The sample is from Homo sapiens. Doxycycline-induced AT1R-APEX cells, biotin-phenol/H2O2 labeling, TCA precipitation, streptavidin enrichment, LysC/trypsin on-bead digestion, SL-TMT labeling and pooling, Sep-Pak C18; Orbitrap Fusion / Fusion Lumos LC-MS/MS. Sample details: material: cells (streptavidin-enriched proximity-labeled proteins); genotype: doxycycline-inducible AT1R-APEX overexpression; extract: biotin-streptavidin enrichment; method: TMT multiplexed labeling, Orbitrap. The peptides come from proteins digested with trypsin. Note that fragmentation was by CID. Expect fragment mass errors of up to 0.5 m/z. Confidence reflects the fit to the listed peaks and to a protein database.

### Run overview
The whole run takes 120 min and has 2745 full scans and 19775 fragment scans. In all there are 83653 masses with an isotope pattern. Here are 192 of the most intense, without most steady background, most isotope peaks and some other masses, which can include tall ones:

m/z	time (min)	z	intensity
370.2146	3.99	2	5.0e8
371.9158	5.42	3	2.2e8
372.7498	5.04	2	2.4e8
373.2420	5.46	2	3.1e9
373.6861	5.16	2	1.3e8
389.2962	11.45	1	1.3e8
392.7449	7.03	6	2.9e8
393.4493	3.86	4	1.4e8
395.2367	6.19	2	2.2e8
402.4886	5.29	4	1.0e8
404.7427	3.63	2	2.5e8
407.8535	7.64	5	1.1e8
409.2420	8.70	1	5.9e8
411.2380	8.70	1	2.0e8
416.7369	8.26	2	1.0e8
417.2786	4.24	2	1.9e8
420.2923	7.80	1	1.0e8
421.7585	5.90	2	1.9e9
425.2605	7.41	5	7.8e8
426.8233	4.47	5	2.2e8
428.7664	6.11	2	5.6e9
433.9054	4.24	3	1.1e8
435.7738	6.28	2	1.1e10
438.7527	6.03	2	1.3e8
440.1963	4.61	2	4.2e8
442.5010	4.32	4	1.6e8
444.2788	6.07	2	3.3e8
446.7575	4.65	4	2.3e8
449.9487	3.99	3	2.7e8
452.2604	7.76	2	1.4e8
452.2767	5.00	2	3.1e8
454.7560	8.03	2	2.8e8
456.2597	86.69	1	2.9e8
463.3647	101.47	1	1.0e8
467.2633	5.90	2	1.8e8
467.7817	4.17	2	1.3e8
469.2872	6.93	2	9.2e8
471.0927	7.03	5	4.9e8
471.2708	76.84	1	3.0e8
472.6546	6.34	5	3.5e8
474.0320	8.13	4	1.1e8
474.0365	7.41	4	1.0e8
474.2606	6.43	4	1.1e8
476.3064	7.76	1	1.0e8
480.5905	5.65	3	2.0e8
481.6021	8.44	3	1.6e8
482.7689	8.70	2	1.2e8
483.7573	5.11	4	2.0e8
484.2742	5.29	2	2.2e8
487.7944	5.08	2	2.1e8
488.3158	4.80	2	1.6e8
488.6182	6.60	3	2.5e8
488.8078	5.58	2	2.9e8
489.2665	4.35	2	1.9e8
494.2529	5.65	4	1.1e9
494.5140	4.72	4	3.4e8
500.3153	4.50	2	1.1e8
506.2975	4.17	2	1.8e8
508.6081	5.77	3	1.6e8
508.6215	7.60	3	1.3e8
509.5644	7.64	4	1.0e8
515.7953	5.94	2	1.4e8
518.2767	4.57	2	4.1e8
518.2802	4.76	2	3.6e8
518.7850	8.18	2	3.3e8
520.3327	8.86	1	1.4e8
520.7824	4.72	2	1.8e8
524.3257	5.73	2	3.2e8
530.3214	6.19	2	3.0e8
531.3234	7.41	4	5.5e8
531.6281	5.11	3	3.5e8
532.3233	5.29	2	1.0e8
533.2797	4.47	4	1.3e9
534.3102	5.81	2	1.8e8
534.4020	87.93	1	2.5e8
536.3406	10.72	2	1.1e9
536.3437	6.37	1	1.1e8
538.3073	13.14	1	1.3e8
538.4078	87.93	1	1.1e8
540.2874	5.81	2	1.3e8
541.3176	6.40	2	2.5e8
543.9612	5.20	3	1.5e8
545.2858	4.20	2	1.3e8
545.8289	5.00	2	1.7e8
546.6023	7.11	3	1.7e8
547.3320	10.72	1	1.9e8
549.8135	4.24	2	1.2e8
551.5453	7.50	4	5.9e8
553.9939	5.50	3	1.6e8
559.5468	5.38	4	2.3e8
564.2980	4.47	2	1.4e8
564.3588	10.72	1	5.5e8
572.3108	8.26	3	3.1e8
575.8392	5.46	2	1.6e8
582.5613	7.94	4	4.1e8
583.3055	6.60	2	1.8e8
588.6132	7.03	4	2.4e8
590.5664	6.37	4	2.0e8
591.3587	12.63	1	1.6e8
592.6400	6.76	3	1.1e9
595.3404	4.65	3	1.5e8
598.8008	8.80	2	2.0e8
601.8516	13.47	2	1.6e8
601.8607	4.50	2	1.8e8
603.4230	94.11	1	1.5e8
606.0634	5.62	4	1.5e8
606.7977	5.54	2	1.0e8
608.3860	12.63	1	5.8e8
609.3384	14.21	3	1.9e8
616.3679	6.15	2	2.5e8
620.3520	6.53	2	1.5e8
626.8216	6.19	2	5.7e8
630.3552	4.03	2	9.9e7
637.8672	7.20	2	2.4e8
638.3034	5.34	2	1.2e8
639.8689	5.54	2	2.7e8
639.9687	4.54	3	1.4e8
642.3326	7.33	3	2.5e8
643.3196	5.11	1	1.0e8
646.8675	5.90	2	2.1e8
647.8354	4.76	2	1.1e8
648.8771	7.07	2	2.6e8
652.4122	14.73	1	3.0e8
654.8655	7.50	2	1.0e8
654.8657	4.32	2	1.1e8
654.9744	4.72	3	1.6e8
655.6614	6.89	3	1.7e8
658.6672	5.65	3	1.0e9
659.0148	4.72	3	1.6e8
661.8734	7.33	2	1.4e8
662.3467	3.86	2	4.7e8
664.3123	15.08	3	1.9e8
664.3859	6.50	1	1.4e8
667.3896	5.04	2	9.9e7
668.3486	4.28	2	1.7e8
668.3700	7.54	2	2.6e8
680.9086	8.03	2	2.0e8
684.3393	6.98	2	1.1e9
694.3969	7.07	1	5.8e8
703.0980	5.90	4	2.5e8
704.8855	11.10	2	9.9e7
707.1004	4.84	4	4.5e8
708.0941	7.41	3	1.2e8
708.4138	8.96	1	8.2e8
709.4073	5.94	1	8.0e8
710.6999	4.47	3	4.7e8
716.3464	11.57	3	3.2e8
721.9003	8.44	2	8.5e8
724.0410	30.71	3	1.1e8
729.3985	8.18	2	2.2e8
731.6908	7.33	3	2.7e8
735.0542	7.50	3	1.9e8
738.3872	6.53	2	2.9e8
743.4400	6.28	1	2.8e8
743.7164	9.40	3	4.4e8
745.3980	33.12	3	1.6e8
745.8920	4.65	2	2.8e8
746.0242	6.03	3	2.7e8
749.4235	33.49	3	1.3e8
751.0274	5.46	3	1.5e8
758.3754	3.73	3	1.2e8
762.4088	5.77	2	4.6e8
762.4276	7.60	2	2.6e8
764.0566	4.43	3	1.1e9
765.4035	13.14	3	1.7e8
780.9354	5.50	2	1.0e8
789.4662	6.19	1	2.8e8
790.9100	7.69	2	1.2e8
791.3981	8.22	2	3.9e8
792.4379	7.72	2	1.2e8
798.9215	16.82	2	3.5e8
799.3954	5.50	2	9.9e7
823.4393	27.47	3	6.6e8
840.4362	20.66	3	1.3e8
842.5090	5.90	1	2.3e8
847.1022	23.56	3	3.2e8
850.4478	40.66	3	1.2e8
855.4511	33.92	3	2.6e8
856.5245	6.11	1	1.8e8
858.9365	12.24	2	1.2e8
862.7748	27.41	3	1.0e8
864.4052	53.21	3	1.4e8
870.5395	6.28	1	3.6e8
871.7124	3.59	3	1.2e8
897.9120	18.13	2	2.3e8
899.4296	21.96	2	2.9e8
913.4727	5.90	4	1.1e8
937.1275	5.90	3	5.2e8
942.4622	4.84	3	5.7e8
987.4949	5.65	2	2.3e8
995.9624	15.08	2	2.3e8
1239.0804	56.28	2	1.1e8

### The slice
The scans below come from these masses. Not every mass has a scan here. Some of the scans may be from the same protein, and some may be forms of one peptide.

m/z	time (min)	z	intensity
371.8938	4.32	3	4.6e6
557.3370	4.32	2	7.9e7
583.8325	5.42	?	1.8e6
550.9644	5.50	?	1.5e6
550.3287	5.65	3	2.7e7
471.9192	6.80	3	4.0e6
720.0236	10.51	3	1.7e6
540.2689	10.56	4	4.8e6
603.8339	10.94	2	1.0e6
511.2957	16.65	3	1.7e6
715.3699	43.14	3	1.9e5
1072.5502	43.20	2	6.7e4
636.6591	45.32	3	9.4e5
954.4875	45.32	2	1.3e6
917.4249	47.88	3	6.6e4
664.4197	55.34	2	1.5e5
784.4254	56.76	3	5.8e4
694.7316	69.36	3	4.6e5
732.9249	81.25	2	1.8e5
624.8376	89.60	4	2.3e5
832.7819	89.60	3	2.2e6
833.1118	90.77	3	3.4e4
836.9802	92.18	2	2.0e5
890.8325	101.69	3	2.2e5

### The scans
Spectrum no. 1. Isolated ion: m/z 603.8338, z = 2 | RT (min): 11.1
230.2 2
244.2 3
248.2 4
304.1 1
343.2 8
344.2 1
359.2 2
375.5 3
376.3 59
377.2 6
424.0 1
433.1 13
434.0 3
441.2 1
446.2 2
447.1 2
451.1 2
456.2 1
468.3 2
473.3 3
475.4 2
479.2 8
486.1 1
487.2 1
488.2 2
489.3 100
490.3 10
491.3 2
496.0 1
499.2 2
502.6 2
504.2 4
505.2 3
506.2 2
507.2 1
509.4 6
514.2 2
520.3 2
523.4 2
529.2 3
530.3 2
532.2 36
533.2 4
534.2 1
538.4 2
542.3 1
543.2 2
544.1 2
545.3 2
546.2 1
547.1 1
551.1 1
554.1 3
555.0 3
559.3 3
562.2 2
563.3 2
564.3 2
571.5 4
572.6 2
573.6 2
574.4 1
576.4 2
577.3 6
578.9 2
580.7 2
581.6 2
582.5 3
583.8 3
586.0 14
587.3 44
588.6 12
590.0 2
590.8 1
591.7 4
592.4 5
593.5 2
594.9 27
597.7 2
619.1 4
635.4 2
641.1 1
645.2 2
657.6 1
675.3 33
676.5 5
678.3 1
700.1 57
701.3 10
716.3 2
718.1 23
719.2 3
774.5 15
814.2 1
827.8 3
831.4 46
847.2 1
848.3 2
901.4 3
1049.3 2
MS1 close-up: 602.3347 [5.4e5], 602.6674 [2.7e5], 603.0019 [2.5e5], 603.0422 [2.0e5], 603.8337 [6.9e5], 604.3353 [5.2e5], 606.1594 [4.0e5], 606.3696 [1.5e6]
Peak identities:
376.3  y1 +K(+229.16)
489.3  y2 +I
675.3  y4 +SV
774.5  y5 +V
509.4  y7++ +NE
433.1  b3 +(+42.01)-M(+15.99)NE
532.2  b4 +V
619.1  b5 +S
718.1  b6 +V
831.4  b7 +I
359.2  y1-NH3
700.1  b6-H2O
594.9  precursor-H2O++
377.2  y1 isotope
434.0  b3 isotope
490.3  y2 isotope
533.2  b4 isotope
676.5  y4 isotope
701.3  b6-H2O isotope
719.2  b6 isotope
What it could be:
1. (+42.01)-M(+15.99)NEVSVIK(+229.16) (confidence 99%)

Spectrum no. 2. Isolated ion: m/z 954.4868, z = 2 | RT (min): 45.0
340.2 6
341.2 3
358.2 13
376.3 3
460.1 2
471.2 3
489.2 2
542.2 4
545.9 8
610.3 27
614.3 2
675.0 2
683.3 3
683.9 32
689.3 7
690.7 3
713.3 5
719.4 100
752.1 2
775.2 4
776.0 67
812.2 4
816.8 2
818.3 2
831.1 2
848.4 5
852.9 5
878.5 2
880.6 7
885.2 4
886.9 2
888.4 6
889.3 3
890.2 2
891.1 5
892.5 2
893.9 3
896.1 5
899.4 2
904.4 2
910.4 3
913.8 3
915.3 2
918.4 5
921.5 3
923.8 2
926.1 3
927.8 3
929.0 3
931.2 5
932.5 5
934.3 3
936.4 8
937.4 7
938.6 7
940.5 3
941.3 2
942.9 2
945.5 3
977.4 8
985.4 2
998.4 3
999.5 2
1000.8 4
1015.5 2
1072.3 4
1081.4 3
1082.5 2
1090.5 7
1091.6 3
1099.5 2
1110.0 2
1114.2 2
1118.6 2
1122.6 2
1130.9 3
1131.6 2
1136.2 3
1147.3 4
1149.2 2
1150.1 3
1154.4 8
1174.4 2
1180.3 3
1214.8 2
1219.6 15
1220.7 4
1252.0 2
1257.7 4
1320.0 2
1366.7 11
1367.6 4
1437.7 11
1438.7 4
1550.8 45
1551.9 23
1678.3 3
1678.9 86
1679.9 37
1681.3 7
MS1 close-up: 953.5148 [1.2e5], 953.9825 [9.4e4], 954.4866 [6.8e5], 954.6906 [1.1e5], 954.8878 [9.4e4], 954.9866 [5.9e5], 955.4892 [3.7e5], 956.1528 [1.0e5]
Peak identities:
358.2  y3 +QPN
471.2  y4 +I
542.2  y5 +A
689.3  y6 +F
818.3  y7 +E
1131.6  y10 +AEL
848.4  b6
977.4  b7 +E
1090.5  b8 +L
1219.6  b9 +E
1366.7  b10 +F
1437.7  b11 +A
1550.8  b12 +I
1678.9  b13 +Q
340.2  y3-H2O
1091.6  b8 isotope
1220.7  b9 isotope
1367.6  b10 isotope
1438.7  b11 isotope
1551.9  b12 isotope
1679.9  b13 isotope
What it could be:
1. (+229.16)-VTTMDAELEFAIQPN (confidence 99%)

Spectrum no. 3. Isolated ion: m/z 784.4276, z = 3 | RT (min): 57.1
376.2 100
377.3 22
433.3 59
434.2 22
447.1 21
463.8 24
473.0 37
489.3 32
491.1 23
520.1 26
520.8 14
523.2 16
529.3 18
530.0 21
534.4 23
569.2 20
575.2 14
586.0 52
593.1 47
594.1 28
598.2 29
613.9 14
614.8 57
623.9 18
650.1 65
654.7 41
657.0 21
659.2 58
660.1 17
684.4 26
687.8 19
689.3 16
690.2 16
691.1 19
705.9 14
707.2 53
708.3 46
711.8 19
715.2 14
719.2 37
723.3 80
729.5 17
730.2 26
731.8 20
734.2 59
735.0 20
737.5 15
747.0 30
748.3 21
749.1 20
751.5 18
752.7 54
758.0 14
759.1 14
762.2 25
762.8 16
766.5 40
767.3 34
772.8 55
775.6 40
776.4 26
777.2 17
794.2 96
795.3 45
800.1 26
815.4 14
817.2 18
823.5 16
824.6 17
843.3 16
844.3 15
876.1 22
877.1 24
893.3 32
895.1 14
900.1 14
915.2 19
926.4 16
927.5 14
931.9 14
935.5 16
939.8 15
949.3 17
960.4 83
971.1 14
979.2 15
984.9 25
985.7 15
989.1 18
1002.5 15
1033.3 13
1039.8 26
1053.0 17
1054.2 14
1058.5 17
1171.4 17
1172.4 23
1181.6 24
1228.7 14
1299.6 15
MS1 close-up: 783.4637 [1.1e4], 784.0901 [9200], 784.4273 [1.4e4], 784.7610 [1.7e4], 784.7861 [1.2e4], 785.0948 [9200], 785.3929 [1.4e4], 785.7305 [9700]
Peak identities:
376.2  y1 +K(+229.16)
433.3  y2 +G
593.1  y3 +C(+57.02)
707.2  y4 +N
794.2  y5 +S
893.3  y6 +V
1181.6  y9 +GAC(+57.02)
659.2  b4
843.3  b6 +AL
586.0  b9++ +TLL
614.8  b10++ +G
650.1  b11++ +A
960.4  b16++
926.4  b7-H2O
730.2  b5 or b12++
377.3  y1 isotope
434.2  y2 isotope
660.1  b4 isotope
795.3  y5 isotope
What it could be:
1. (+229.16)-VAMQALTLLGAC(+57.02)VSNC(+57.02)GK(+229.16) (confidence 99%)

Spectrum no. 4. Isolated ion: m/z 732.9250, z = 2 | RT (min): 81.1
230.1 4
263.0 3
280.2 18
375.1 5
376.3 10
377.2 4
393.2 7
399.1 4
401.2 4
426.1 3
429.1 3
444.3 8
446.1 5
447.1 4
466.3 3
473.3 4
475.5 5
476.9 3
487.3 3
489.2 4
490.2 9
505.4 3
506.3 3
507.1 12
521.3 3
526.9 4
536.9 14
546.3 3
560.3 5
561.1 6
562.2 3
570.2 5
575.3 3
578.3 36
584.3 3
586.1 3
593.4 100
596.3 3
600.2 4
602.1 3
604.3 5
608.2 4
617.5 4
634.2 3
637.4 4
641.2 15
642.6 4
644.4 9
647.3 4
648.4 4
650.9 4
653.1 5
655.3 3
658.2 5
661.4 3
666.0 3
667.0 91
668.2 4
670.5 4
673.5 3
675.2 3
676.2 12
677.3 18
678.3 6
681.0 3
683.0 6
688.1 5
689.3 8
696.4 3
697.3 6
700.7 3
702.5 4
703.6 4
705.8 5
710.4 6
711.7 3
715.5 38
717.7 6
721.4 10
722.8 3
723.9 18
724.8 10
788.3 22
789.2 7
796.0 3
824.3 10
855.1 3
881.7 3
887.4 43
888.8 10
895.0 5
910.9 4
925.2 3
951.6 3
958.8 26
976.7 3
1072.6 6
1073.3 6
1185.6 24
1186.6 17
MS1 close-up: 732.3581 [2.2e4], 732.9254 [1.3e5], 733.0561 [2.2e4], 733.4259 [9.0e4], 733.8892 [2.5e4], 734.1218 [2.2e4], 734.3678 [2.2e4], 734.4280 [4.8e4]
Peak identities:
280.2  y2 +FN
393.2  y3 +L
507.1  y4 +N
578.3  y5 +A
677.3  y6 +V
824.3  y7 +F
570.2  b3 +(+229.16)-LNL
641.2  b4 +A
788.3  b5 +F
887.4  b6 +V
1072.6  b8 +AN
1185.6  b9 +L
263.0  y2-NH3
375.1  y3-H2O
490.2  y4-NH3
561.1  y5-NH3
429.1  a2
723.9  precursor-H2O++
678.3  y6 isotope
789.2  b5 isotope
1186.6  b9 isotope
What it could be:
1. (+229.16)-LNLAFVANLFN (confidence 99%)

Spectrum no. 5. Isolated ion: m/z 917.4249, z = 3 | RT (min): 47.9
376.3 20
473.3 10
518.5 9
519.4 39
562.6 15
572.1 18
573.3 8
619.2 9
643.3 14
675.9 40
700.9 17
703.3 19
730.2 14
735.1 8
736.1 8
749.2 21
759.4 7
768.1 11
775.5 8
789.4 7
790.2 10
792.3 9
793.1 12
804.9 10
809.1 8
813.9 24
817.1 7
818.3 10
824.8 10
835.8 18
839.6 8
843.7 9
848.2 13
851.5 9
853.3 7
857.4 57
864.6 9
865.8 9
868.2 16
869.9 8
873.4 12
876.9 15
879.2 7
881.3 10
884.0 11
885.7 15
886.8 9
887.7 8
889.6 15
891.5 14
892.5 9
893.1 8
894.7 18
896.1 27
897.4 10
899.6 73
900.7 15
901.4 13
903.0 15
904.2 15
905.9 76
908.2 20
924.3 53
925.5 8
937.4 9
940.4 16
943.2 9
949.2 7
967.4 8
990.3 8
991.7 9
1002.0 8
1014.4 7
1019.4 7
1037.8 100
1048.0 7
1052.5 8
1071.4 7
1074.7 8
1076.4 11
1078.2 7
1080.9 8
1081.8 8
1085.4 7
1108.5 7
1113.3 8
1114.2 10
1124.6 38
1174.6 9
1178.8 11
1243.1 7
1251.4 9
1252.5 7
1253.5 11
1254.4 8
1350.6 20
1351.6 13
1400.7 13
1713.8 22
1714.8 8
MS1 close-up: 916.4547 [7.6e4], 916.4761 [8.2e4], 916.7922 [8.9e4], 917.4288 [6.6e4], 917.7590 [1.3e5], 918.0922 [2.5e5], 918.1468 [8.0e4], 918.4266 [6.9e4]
Peak identities:
572.1  y4
643.3  y5 +A
730.2  y6 +S
940.4  y8 +PL
1037.8  y9 +P
519.4  y9++
1124.6  y10 +S
1253.5  y11 +E
1400.7  y12 +F
700.9  y12++
865.8  y15++ +DDV
619.2  b3 +(+229.16)-EEM
924.3  b6 +SSM
1251.4  b9 +PDD
1350.6  b10 +V
675.9  b10++
749.2  b11++ +F
813.9  b12++ +E
1713.8  b13 +S
857.4  b13++
905.9  b14++ +P
1019.4  y9-H2O
804.9  b12-H2O++
1002.0  b16-H2O++
1080.9  b18-H2O++
1108.5  a8
573.3  y4 isotope
925.5  b6 isotope
1252.5  b9 isotope
1254.4  y11 isotope
1351.6  b10 isotope
1714.8  b13 isotope
What it could be:
1. (+229.16)-EEMSSMPDDVFESPPLSASYFR (confidence 99%)

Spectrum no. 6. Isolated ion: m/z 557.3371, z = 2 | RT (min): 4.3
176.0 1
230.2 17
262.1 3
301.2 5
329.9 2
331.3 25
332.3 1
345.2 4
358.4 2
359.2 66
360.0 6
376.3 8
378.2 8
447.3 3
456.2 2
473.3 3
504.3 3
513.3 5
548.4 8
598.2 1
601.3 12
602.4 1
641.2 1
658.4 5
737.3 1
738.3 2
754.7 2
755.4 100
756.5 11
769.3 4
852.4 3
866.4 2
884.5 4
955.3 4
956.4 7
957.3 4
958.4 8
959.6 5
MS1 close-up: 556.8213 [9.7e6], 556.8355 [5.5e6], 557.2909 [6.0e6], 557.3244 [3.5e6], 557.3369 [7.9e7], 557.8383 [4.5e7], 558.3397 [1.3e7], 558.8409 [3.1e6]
Peak identities:
376.3  y1 +K(+229.16)
447.3  y2 +A
504.3  y3 +G
601.3  y4 +P
301.2  y4++
658.4  y5 +G
755.4  y6 +P
378.2  y6++
359.2  b1 +(+229.16)-E
513.3  b3 +PG
331.3  a1
548.4  precursor-H2O++
360.0  b1 isotope
602.4  y4 isotope
756.5  y6 isotope
What it could be:
1. (+229.16)-EPGPGAK(+229.16) (confidence 99%)

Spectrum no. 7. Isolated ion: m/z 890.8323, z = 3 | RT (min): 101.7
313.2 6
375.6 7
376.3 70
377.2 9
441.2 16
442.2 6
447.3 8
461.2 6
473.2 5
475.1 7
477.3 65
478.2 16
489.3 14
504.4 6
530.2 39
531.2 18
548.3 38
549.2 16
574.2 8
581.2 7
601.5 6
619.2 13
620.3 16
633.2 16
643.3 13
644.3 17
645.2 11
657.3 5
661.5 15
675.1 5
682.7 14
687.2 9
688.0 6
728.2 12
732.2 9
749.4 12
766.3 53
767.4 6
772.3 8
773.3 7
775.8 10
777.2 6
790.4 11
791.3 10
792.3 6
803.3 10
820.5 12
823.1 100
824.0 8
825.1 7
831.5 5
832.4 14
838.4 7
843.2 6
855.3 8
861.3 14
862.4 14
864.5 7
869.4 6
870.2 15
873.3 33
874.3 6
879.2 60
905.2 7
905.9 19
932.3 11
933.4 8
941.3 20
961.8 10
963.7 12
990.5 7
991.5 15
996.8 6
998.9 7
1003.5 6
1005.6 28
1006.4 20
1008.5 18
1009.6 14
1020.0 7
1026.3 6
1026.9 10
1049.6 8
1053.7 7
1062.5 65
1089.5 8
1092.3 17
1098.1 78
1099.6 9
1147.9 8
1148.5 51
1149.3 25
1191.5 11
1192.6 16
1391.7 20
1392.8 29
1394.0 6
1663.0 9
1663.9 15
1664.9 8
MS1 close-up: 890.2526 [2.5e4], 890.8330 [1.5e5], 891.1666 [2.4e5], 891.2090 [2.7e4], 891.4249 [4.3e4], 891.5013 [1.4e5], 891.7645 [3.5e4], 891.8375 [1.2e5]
Peak identities:
376.3  y1 +K(+229.16)
477.3  y2 +T
548.3  y3 +A
661.5  y4 +L
790.4  y5 +E
1008.5  y7 +FA
1392.8  y11
581.2  b3 +(+229.16)-YST
1191.5  b8
1391.7  b10 +SI
775.8  b12++ +GT
832.4  b13++ +I
905.9  b14++ +F
941.3  b15++ +A
1062.5  b17++ +EL
1148.5  b19++ +AT
990.5  y7-H2O
991.5  y7-NH3
766.3  b12-H2O++
823.1  b13-H2O++
749.4  a5
1005.6  b7 or b16++
377.2  y1 isotope
478.2  y2 isotope
549.2  y3 isotope
1009.6  y7 isotope
What it could be:
1. (+229.16)-YSTPVDIWSIGTIFAELATK(+229.16) (confidence 99%)

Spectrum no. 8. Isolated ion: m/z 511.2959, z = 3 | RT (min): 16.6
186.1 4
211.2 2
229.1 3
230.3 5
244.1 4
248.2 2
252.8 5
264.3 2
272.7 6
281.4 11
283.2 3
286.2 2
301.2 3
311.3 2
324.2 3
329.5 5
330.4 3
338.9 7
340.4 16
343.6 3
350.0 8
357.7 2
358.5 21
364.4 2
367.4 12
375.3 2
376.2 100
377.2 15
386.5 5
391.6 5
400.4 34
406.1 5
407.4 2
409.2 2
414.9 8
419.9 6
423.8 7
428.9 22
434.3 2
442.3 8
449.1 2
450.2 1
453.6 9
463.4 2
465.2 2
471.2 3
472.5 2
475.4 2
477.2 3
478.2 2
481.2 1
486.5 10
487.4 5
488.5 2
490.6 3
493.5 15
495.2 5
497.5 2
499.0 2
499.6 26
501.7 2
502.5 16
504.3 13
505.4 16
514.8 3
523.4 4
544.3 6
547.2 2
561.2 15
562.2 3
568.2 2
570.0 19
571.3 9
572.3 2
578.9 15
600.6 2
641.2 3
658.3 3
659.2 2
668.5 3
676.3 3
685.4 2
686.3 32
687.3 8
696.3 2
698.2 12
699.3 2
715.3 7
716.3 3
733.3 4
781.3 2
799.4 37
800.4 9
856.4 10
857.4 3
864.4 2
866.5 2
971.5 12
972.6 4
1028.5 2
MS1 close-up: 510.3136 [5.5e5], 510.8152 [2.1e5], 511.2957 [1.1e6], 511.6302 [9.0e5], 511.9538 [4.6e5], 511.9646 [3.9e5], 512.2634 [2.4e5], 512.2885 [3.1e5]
Peak identities:
376.2  y1 +K(+229.16)
504.3  y2 +Q
561.2  y3 +G
281.4  y3++
676.3  y4 +D
733.3  y5 +G
367.4  y5++
423.8  y6++ +L
442.3  b2 +(+229.16)-VL
571.3  b3 +E
686.3  b4 +D
799.4  b5 +L
400.4  b5++
856.4  b6 +G
428.9  b6++
971.5  b7 +D
486.5  b7++
1028.5  b8 +G
578.9  b9++ +Q
544.3  y3-NH3
570.0  b9-H2O++
301.2  a1
505.4  precursor-H2O+++
377.2  y1 isotope
562.2  y3 isotope
572.3  b3 isotope
687.3  b4 isotope
800.4  b5 isotope
857.4  b6 isotope
972.6  b7 isotope
What it could be:
1. (+229.16)-VLEDLGDGQK(+229.16) (confidence 99%)

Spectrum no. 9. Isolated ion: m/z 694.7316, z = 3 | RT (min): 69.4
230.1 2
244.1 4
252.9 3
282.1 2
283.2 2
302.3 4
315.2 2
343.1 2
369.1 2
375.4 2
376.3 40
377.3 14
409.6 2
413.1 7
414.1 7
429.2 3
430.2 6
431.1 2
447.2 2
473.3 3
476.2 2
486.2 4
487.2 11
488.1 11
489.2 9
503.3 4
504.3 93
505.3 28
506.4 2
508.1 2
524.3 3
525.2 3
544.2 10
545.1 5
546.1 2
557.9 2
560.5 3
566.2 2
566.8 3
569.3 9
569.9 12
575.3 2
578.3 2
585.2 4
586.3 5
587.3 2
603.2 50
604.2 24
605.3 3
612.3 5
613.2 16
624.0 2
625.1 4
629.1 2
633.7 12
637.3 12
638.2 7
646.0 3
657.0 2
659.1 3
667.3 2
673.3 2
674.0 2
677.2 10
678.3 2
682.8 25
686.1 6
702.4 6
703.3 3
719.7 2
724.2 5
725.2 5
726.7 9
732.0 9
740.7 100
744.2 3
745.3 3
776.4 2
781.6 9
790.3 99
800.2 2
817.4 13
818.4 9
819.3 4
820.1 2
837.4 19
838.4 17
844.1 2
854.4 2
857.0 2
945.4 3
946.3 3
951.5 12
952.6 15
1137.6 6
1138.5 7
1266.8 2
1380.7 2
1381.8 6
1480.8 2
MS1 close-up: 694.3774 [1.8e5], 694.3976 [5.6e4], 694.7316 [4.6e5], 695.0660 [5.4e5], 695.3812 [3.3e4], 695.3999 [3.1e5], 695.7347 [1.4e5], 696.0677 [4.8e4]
Peak identities:
376.3  y1 +K(+229.16)
504.3  y2 +Q
603.2  y3 +V
302.3  y3++
702.4  y4 +V
817.4  y5 +D
945.4  y6 +Q
473.3  y6++
566.2  y7++ +W
524.3  b2 +(+229.16)-FF
637.3  b3 +L
724.2  b4 +S
837.4  b5 +I
951.5  b6 +N
1137.6  b7 +W
569.3  b7++
633.7  b8++ +Q
1380.7  b9 +D
740.7  b10++ +V
790.3  b11++ +V
486.2  y2-H2O
487.2  y2-NH3
586.3  y3-NH3
377.3  y1 isotope
505.3  y2 isotope
587.3  y3-NH3 isotope
604.2  y3 isotope
703.3  y4 isotope
What it could be:
1. (+229.16)-FFLSINWQDVVQK(+229.16) (confidence 99%)

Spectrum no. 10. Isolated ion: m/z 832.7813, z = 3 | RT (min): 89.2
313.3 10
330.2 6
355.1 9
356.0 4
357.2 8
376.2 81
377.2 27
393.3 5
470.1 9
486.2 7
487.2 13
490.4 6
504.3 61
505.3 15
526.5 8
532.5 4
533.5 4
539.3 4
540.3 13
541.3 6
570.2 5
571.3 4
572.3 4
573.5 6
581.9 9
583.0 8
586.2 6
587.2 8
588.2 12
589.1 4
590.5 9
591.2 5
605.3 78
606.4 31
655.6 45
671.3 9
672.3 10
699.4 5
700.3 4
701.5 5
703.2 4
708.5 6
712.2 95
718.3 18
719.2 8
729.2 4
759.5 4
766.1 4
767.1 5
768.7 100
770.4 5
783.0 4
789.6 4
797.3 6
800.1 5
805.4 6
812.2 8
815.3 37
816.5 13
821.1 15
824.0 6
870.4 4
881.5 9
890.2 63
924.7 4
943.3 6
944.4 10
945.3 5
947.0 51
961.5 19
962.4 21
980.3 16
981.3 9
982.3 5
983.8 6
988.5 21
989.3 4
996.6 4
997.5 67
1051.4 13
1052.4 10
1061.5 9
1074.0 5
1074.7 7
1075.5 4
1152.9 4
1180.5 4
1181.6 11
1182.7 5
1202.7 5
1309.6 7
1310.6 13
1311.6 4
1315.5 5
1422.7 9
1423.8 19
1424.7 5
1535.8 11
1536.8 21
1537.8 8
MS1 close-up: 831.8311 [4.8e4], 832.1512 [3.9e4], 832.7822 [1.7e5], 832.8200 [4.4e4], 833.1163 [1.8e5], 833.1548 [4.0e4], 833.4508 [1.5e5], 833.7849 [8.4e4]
Peak identities:
376.2  y1 +K(+229.16)
504.3  y2 +Q
605.3  y3 +T
718.3  y4 +I
961.5  y6 +QD
1074.7  y7 +I
540.3  b2 +(+229.16)-FY
980.3  b6
1051.4  b7 +A
1180.5  b8 +E
590.5  b8++
1309.6  b9 +E
655.6  b9++
1422.7  b10 +L
712.2  b10++
1535.8  b11 +I
768.7  b11++
890.2  b13++ +QD
947.0  b14++ +I
997.5  b15++ +T
1061.5  b16++ +Q
487.2  y2-NH3
588.2  y3-NH3
944.4  y6-NH3
962.4  b6-H2O
581.9  b8-H2O++
988.5  b15-H2O++ or b15-NH3++
505.3  y2 isotope
541.3  b2 isotope
589.1  y3-NH3 isotope
606.4  y3 isotope
719.2  y4 isotope
945.3  y6-NH3 isotope
981.3  b6 isotope
1052.4  b7 isotope
1075.5  y7 isotope
What it could be:
1. (+229.16)-FYPEDVAEELIQDITQK(+229.16) (confidence 99%)

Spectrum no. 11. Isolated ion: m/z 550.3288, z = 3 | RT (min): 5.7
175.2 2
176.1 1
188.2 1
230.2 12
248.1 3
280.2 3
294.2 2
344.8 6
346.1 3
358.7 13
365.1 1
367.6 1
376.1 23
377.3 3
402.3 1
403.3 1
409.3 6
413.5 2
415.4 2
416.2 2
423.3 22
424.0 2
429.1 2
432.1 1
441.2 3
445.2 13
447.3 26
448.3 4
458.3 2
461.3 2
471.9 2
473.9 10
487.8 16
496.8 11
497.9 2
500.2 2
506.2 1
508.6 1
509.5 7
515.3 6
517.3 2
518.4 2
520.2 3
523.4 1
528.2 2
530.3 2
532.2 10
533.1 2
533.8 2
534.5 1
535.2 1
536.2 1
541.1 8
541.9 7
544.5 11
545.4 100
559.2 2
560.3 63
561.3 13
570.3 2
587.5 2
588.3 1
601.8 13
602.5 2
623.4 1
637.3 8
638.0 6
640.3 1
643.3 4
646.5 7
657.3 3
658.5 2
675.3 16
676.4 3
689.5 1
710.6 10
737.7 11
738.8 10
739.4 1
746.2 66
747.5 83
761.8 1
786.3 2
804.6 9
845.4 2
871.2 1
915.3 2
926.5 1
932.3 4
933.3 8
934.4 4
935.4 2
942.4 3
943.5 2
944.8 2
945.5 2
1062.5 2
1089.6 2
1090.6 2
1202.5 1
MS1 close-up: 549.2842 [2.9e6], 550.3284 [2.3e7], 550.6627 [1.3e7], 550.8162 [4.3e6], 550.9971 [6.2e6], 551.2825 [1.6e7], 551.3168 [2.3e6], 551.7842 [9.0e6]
Peak identities:
376.1  y1 +K(+229.16)
447.3  y2 +A
560.3  y3 +L
675.3  y4 +D
804.6  y5 +E
933.3  y6 +E
1062.5  y7 +E
532.2  y7++
587.5  b1 +(+229.16)-K(+229.16)
294.2  b1++
358.7  b2++ +E
423.3  b3++ +E
487.8  b4++ +E
1089.6  b5 +D
545.4  b5++
601.8  b6++ +L
637.3  b7++ +A
657.3  y4-H2O
544.5  precursor-H2O+++
377.3  y1 isotope
448.3  y2 isotope
561.3  y3 isotope
676.4  y4 isotope
934.4  y6 isotope
1090.6  b5 isotope
What it could be:
1. (+229.16)-K(+229.16)EEEDLAK(+229.16) (confidence 99%)

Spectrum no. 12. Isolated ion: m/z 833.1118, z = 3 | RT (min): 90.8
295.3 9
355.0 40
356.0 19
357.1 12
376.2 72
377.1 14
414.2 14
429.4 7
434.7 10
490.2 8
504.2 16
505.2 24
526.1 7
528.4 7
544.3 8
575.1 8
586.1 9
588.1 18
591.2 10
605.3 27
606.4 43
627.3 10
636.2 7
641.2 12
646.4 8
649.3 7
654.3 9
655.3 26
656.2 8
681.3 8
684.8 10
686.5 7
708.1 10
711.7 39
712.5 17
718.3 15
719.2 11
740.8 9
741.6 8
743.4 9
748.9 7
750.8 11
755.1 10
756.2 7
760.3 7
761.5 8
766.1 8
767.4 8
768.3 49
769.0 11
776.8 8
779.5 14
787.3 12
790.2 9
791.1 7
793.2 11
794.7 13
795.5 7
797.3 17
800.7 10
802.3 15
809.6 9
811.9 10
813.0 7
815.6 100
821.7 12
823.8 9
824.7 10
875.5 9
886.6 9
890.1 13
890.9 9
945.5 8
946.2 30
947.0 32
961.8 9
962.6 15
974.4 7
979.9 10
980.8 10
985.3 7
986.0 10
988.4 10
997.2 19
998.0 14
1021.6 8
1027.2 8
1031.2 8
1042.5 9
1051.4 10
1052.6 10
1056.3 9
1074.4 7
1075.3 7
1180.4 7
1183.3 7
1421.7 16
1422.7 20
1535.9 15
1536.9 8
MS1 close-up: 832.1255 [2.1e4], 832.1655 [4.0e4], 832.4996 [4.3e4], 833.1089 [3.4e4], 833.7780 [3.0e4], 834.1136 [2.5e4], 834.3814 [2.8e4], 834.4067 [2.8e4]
Relative to scan 10, the neutral mass is about 0.99 Da heavier. The peaks in common include scan 10's b10, b11, b11++, b14++, y1, y2, y3 and y4.
Peak identities:
376.2  y1 +K(+229.16)
504.2  y2 +Q
605.3  y3 +T
718.3  y4 +I
962.6  y6 +Q(+0.98)D
1075.3  y7 +I
979.9  y15++
1051.4  b7
1180.4  b8 +E
591.2  b8++
655.3  b9++ +E
1422.7  b10 +L
711.7  b10++
1535.9  b11 +I
768.3  b11++
947.0  b14++ +Q(+0.98)DI
945.5  y6-NH3
646.4  b9-H2O++
1536.9  b11 isotope
What it could be:
1. (+229.16)-FYPEDVAEELIQ(+0.98)DITQK(+229.16) (confidence 50%)
2. (+229.16)-FYPEDVAEELIQDITQ(+0.98)K(+229.16) (confidence 40%)
3. (+229.16)-FYPEDVAEELIQDITQK(+229.16) via the M+1 peak (confidence 5%)

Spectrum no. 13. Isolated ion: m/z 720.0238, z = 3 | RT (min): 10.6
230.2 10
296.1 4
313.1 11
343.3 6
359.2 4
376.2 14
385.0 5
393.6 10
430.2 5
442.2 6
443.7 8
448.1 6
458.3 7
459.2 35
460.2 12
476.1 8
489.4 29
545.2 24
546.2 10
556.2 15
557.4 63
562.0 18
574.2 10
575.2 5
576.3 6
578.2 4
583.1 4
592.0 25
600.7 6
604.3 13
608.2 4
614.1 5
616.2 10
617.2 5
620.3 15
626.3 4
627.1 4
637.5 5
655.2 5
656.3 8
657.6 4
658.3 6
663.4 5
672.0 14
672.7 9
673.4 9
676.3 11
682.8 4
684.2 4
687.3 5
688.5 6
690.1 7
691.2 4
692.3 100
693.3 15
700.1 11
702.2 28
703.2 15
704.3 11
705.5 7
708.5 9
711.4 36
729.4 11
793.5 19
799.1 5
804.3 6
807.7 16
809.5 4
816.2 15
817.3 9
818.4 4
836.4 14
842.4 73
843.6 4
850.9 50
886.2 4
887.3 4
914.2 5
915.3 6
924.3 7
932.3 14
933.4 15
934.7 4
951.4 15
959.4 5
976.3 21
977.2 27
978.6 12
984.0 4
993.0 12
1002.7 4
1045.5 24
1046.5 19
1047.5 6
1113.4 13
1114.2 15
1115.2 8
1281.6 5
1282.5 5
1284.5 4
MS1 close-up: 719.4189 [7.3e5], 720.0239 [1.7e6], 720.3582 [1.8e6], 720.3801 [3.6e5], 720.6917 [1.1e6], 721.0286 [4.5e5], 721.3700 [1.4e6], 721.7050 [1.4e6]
Peak identities:
459.2  y3 +FHR
230.2  y3++
574.2  y4 +D
703.2  y5 +E
816.2  y6 +I
976.3  y7 +C(+57.02)
1113.4  y8 +H
557.4  y8++
807.7  y13++
430.2  b2 +(+229.16)-TV
545.2  b3 +D
616.2  b4 +A
804.3  b6 +TS
932.3  b7 +Q
1045.5  b8 +I
592.0  b9++ +H
672.0  b10++ +C(+57.02)
850.9  b13++ +IED
556.2  y4-H2O
959.4  y7-NH3
460.2  y3 isotope
546.2  b3 isotope
575.2  y4 isotope
617.2  b4 isotope
817.3  y6 isotope
1046.5  b8 isotope
What it could be:
1. (+229.16)-TVDATSQIHC(+57.02)IEDFHR (confidence 99%)

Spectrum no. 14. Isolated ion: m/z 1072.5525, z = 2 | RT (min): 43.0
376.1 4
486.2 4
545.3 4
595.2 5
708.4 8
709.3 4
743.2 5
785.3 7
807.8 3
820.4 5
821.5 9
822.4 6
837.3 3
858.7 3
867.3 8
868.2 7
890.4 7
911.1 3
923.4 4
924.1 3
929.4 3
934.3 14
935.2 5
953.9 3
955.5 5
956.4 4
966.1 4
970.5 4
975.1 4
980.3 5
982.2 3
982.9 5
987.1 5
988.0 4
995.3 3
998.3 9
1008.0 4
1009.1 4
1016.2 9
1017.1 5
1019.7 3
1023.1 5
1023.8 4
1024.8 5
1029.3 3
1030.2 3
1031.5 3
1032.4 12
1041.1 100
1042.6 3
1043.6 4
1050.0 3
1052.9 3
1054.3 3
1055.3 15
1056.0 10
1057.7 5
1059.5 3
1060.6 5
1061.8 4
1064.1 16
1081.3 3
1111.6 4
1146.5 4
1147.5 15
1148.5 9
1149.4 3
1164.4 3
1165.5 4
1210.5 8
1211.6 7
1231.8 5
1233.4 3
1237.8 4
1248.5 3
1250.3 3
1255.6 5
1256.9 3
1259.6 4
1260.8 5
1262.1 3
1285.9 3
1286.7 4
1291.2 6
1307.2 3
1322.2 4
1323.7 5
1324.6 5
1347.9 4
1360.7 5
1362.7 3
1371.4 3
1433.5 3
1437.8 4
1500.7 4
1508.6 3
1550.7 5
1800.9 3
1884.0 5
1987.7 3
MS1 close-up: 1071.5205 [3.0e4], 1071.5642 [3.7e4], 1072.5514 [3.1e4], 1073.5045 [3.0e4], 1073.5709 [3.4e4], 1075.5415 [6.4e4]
Peak identities:
867.3  y7
980.3  y8 +L
1210.5  y10 +ET
1323.7  y11 +L
595.2  b3 +(+229.16)-DSY
708.4  b4 +L
821.5  b5 +I
934.3  b6 +L
1147.5  b8-NH3
1259.6  b9-H2O
709.3  b4 isotope
822.4  b5 isotope
935.2  b6 isotope
1148.5  b8-NH3 isotope
1211.6  y10 isotope
1324.6  y11 isotope
What it could be:
1. (+229.16)-DSYLILETLPTEYDSR (confidence 85%)

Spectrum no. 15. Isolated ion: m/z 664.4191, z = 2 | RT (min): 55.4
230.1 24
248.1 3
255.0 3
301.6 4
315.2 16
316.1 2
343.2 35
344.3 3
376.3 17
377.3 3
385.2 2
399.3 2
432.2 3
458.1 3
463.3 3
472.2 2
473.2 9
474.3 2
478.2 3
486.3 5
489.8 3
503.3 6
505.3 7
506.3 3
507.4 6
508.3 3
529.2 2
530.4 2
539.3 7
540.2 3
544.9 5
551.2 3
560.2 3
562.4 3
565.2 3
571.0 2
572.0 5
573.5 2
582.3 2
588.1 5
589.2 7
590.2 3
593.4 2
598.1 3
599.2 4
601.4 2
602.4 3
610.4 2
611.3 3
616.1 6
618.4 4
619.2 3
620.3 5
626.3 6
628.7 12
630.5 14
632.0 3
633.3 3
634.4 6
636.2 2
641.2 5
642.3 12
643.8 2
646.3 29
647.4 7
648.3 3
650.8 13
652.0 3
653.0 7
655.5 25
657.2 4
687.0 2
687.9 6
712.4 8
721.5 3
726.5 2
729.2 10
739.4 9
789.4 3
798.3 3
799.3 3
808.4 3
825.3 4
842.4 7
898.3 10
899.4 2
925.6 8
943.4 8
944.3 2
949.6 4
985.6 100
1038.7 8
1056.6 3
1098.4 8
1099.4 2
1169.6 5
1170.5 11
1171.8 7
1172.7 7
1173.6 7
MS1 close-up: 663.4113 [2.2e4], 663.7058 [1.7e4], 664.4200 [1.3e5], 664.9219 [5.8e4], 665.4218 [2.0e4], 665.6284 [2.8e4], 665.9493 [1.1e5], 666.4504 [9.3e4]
Peak identities:
385.2  y3 +LPR
486.3  y4 +T
985.6  y8
343.2  b1 +(+229.16)-L
503.3  b2 +C(+57.02)
729.2  b4 +LL
842.4  b5 +L
943.4  b6 +T
1056.6  b7 +L
925.6  b6-H2O
1038.7  b7-H2O
315.2  a1
655.5  precursor-H2O++
944.3  b6 isotope
What it could be:
1. (+229.16)-LC(+57.02)LLLTLPR (confidence 99%)

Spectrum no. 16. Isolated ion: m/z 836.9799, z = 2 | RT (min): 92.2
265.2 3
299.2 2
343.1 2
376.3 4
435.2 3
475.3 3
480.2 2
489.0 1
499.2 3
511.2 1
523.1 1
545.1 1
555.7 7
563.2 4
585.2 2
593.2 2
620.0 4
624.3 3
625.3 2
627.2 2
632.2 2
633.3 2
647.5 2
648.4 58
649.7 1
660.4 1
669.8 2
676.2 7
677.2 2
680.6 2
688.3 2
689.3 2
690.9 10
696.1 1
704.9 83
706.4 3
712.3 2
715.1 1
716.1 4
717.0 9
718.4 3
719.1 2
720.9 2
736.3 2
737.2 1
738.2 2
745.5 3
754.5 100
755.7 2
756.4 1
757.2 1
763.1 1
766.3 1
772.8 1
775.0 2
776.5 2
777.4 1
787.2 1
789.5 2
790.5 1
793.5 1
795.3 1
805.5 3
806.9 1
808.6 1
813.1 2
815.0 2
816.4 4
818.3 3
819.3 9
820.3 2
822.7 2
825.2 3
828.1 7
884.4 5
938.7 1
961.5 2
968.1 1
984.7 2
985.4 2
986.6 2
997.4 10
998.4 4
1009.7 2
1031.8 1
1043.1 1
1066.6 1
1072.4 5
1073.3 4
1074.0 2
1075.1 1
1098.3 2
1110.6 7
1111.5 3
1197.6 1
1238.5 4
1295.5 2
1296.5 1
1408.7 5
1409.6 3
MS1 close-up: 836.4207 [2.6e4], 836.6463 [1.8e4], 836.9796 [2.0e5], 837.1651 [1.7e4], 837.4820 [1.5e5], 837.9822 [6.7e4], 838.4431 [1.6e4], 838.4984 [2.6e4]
Peak identities:
265.2  y2 +VF
435.2  y4 +GI
563.2  y5 +Q
676.2  y6 +L
884.4  b5
997.4  b6 +I
1110.6  b7 +L
1238.5  b8 +Q
1408.7  b10 +GI
828.1  precursor-H2O++
677.2  y6 isotope
998.4  b6 isotope
1111.5  b7 isotope
1409.6  b10 isotope
What it could be:
1. (+229.16)-SYLYQILQGIVF (confidence 90%)

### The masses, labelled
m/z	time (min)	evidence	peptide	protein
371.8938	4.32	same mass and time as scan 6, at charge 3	(+229.16)-EPGPGAK(+229.16)	TRIP6
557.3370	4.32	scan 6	(+229.16)-EPGPGAK(+229.16)	TRIP6
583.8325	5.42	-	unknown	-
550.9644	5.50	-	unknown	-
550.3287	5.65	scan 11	(+229.16)-K(+229.16)EEEDLAK(+229.16)	STAM
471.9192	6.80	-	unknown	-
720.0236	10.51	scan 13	(+229.16)-TVDATSQIHC(+57.02)IEDFHR	TRIP6
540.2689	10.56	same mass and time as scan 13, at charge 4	(+229.16)-TVDATSQIHC(+57.02)IEDFHR	TRIP6
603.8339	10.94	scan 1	(+42.01)-M(+15.99)NEVSVIK(+229.16)	AKT2
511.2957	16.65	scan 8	(+229.16)-VLEDLGDGQK(+229.16)	PLS3
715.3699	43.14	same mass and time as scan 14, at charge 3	(+229.16)-DSYLILETLPTEYDSR	PSMC3
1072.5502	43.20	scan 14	(+229.16)-DSYLILETLPTEYDSR	PSMC3
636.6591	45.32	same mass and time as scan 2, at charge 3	(+229.16)-VTTMDAELEFAIQPN	EZR (or a close relative)
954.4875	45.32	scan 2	(+229.16)-VTTMDAELEFAIQPN	EZR (or a close relative)
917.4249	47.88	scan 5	(+229.16)-EEMSSMPDDVFESPPLSASYFR	RHBDF2
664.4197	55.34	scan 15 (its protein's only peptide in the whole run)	(+229.16)-LC(+57.02)LLLTLPR	WDR47 (rests on one peptide)
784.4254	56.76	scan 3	(+229.16)-VAMQALTLLGAC(+57.02)VSNC(+57.02)GK(+229.16)	STAM
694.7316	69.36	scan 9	(+229.16)-FFLSINWQDVVQK(+229.16)	AKT2
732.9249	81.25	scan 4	(+229.16)-LNLAFVANLFN	PLS3 (or a close relative)
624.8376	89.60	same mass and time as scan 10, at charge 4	(+229.16)-FYPEDVAEELIQDITQK(+229.16)	EZR
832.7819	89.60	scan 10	(+229.16)-FYPEDVAEELIQDITQK(+229.16)	EZR
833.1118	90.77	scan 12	(+229.16)-FYPEDVAEELIQ(+0.98)DITQK(+229.16) (modification uncertain)	EZR
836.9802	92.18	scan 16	(+229.16)-SYLYQILQGIVF	CDK1
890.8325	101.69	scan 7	(+229.16)-YSTPVDIWSIGTIFAELATK(+229.16)	CDK1

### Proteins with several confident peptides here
- Scans 1 and 9: 2 peptides of RAC-beta serine/threonine-protein kinase (AKT2, P31751). These scans cover residues 1-8 and 408-420 of its 481 residues.
- Scans 2, 10 and 12: 2 peptides of Ezrin (EZR, P15311). These scans cover residues 9-23 and 84-100 of its 586 residues. 1 of the peptides could also come from a close relative.
- Scans 3 and 11: 2 peptides of Signal transducing adapter molecule 1 (STAM, Q92783). These scans cover residues 61-78 and 171-178 of its 540 residues.
- Scans 4 and 8: 2 peptides of Plastin-3 (PLS3, P13797). These scans cover residues 365-375 and 509-518 of its 630 residues. 1 of the peptides could also come from a close relative.
- Scans 6 and 13: 2 peptides of Thyroid receptor-interacting protein 6 (TRIP6, Q15654). These scans cover residues 218-224 and 378-393 of its 476 residues.
- Scans 7 and 16: 2 peptides of Cyclin-dependent kinase 1 (CDK1, P06493). These scans cover residues 107-118 and 181-200 of its 297 residues.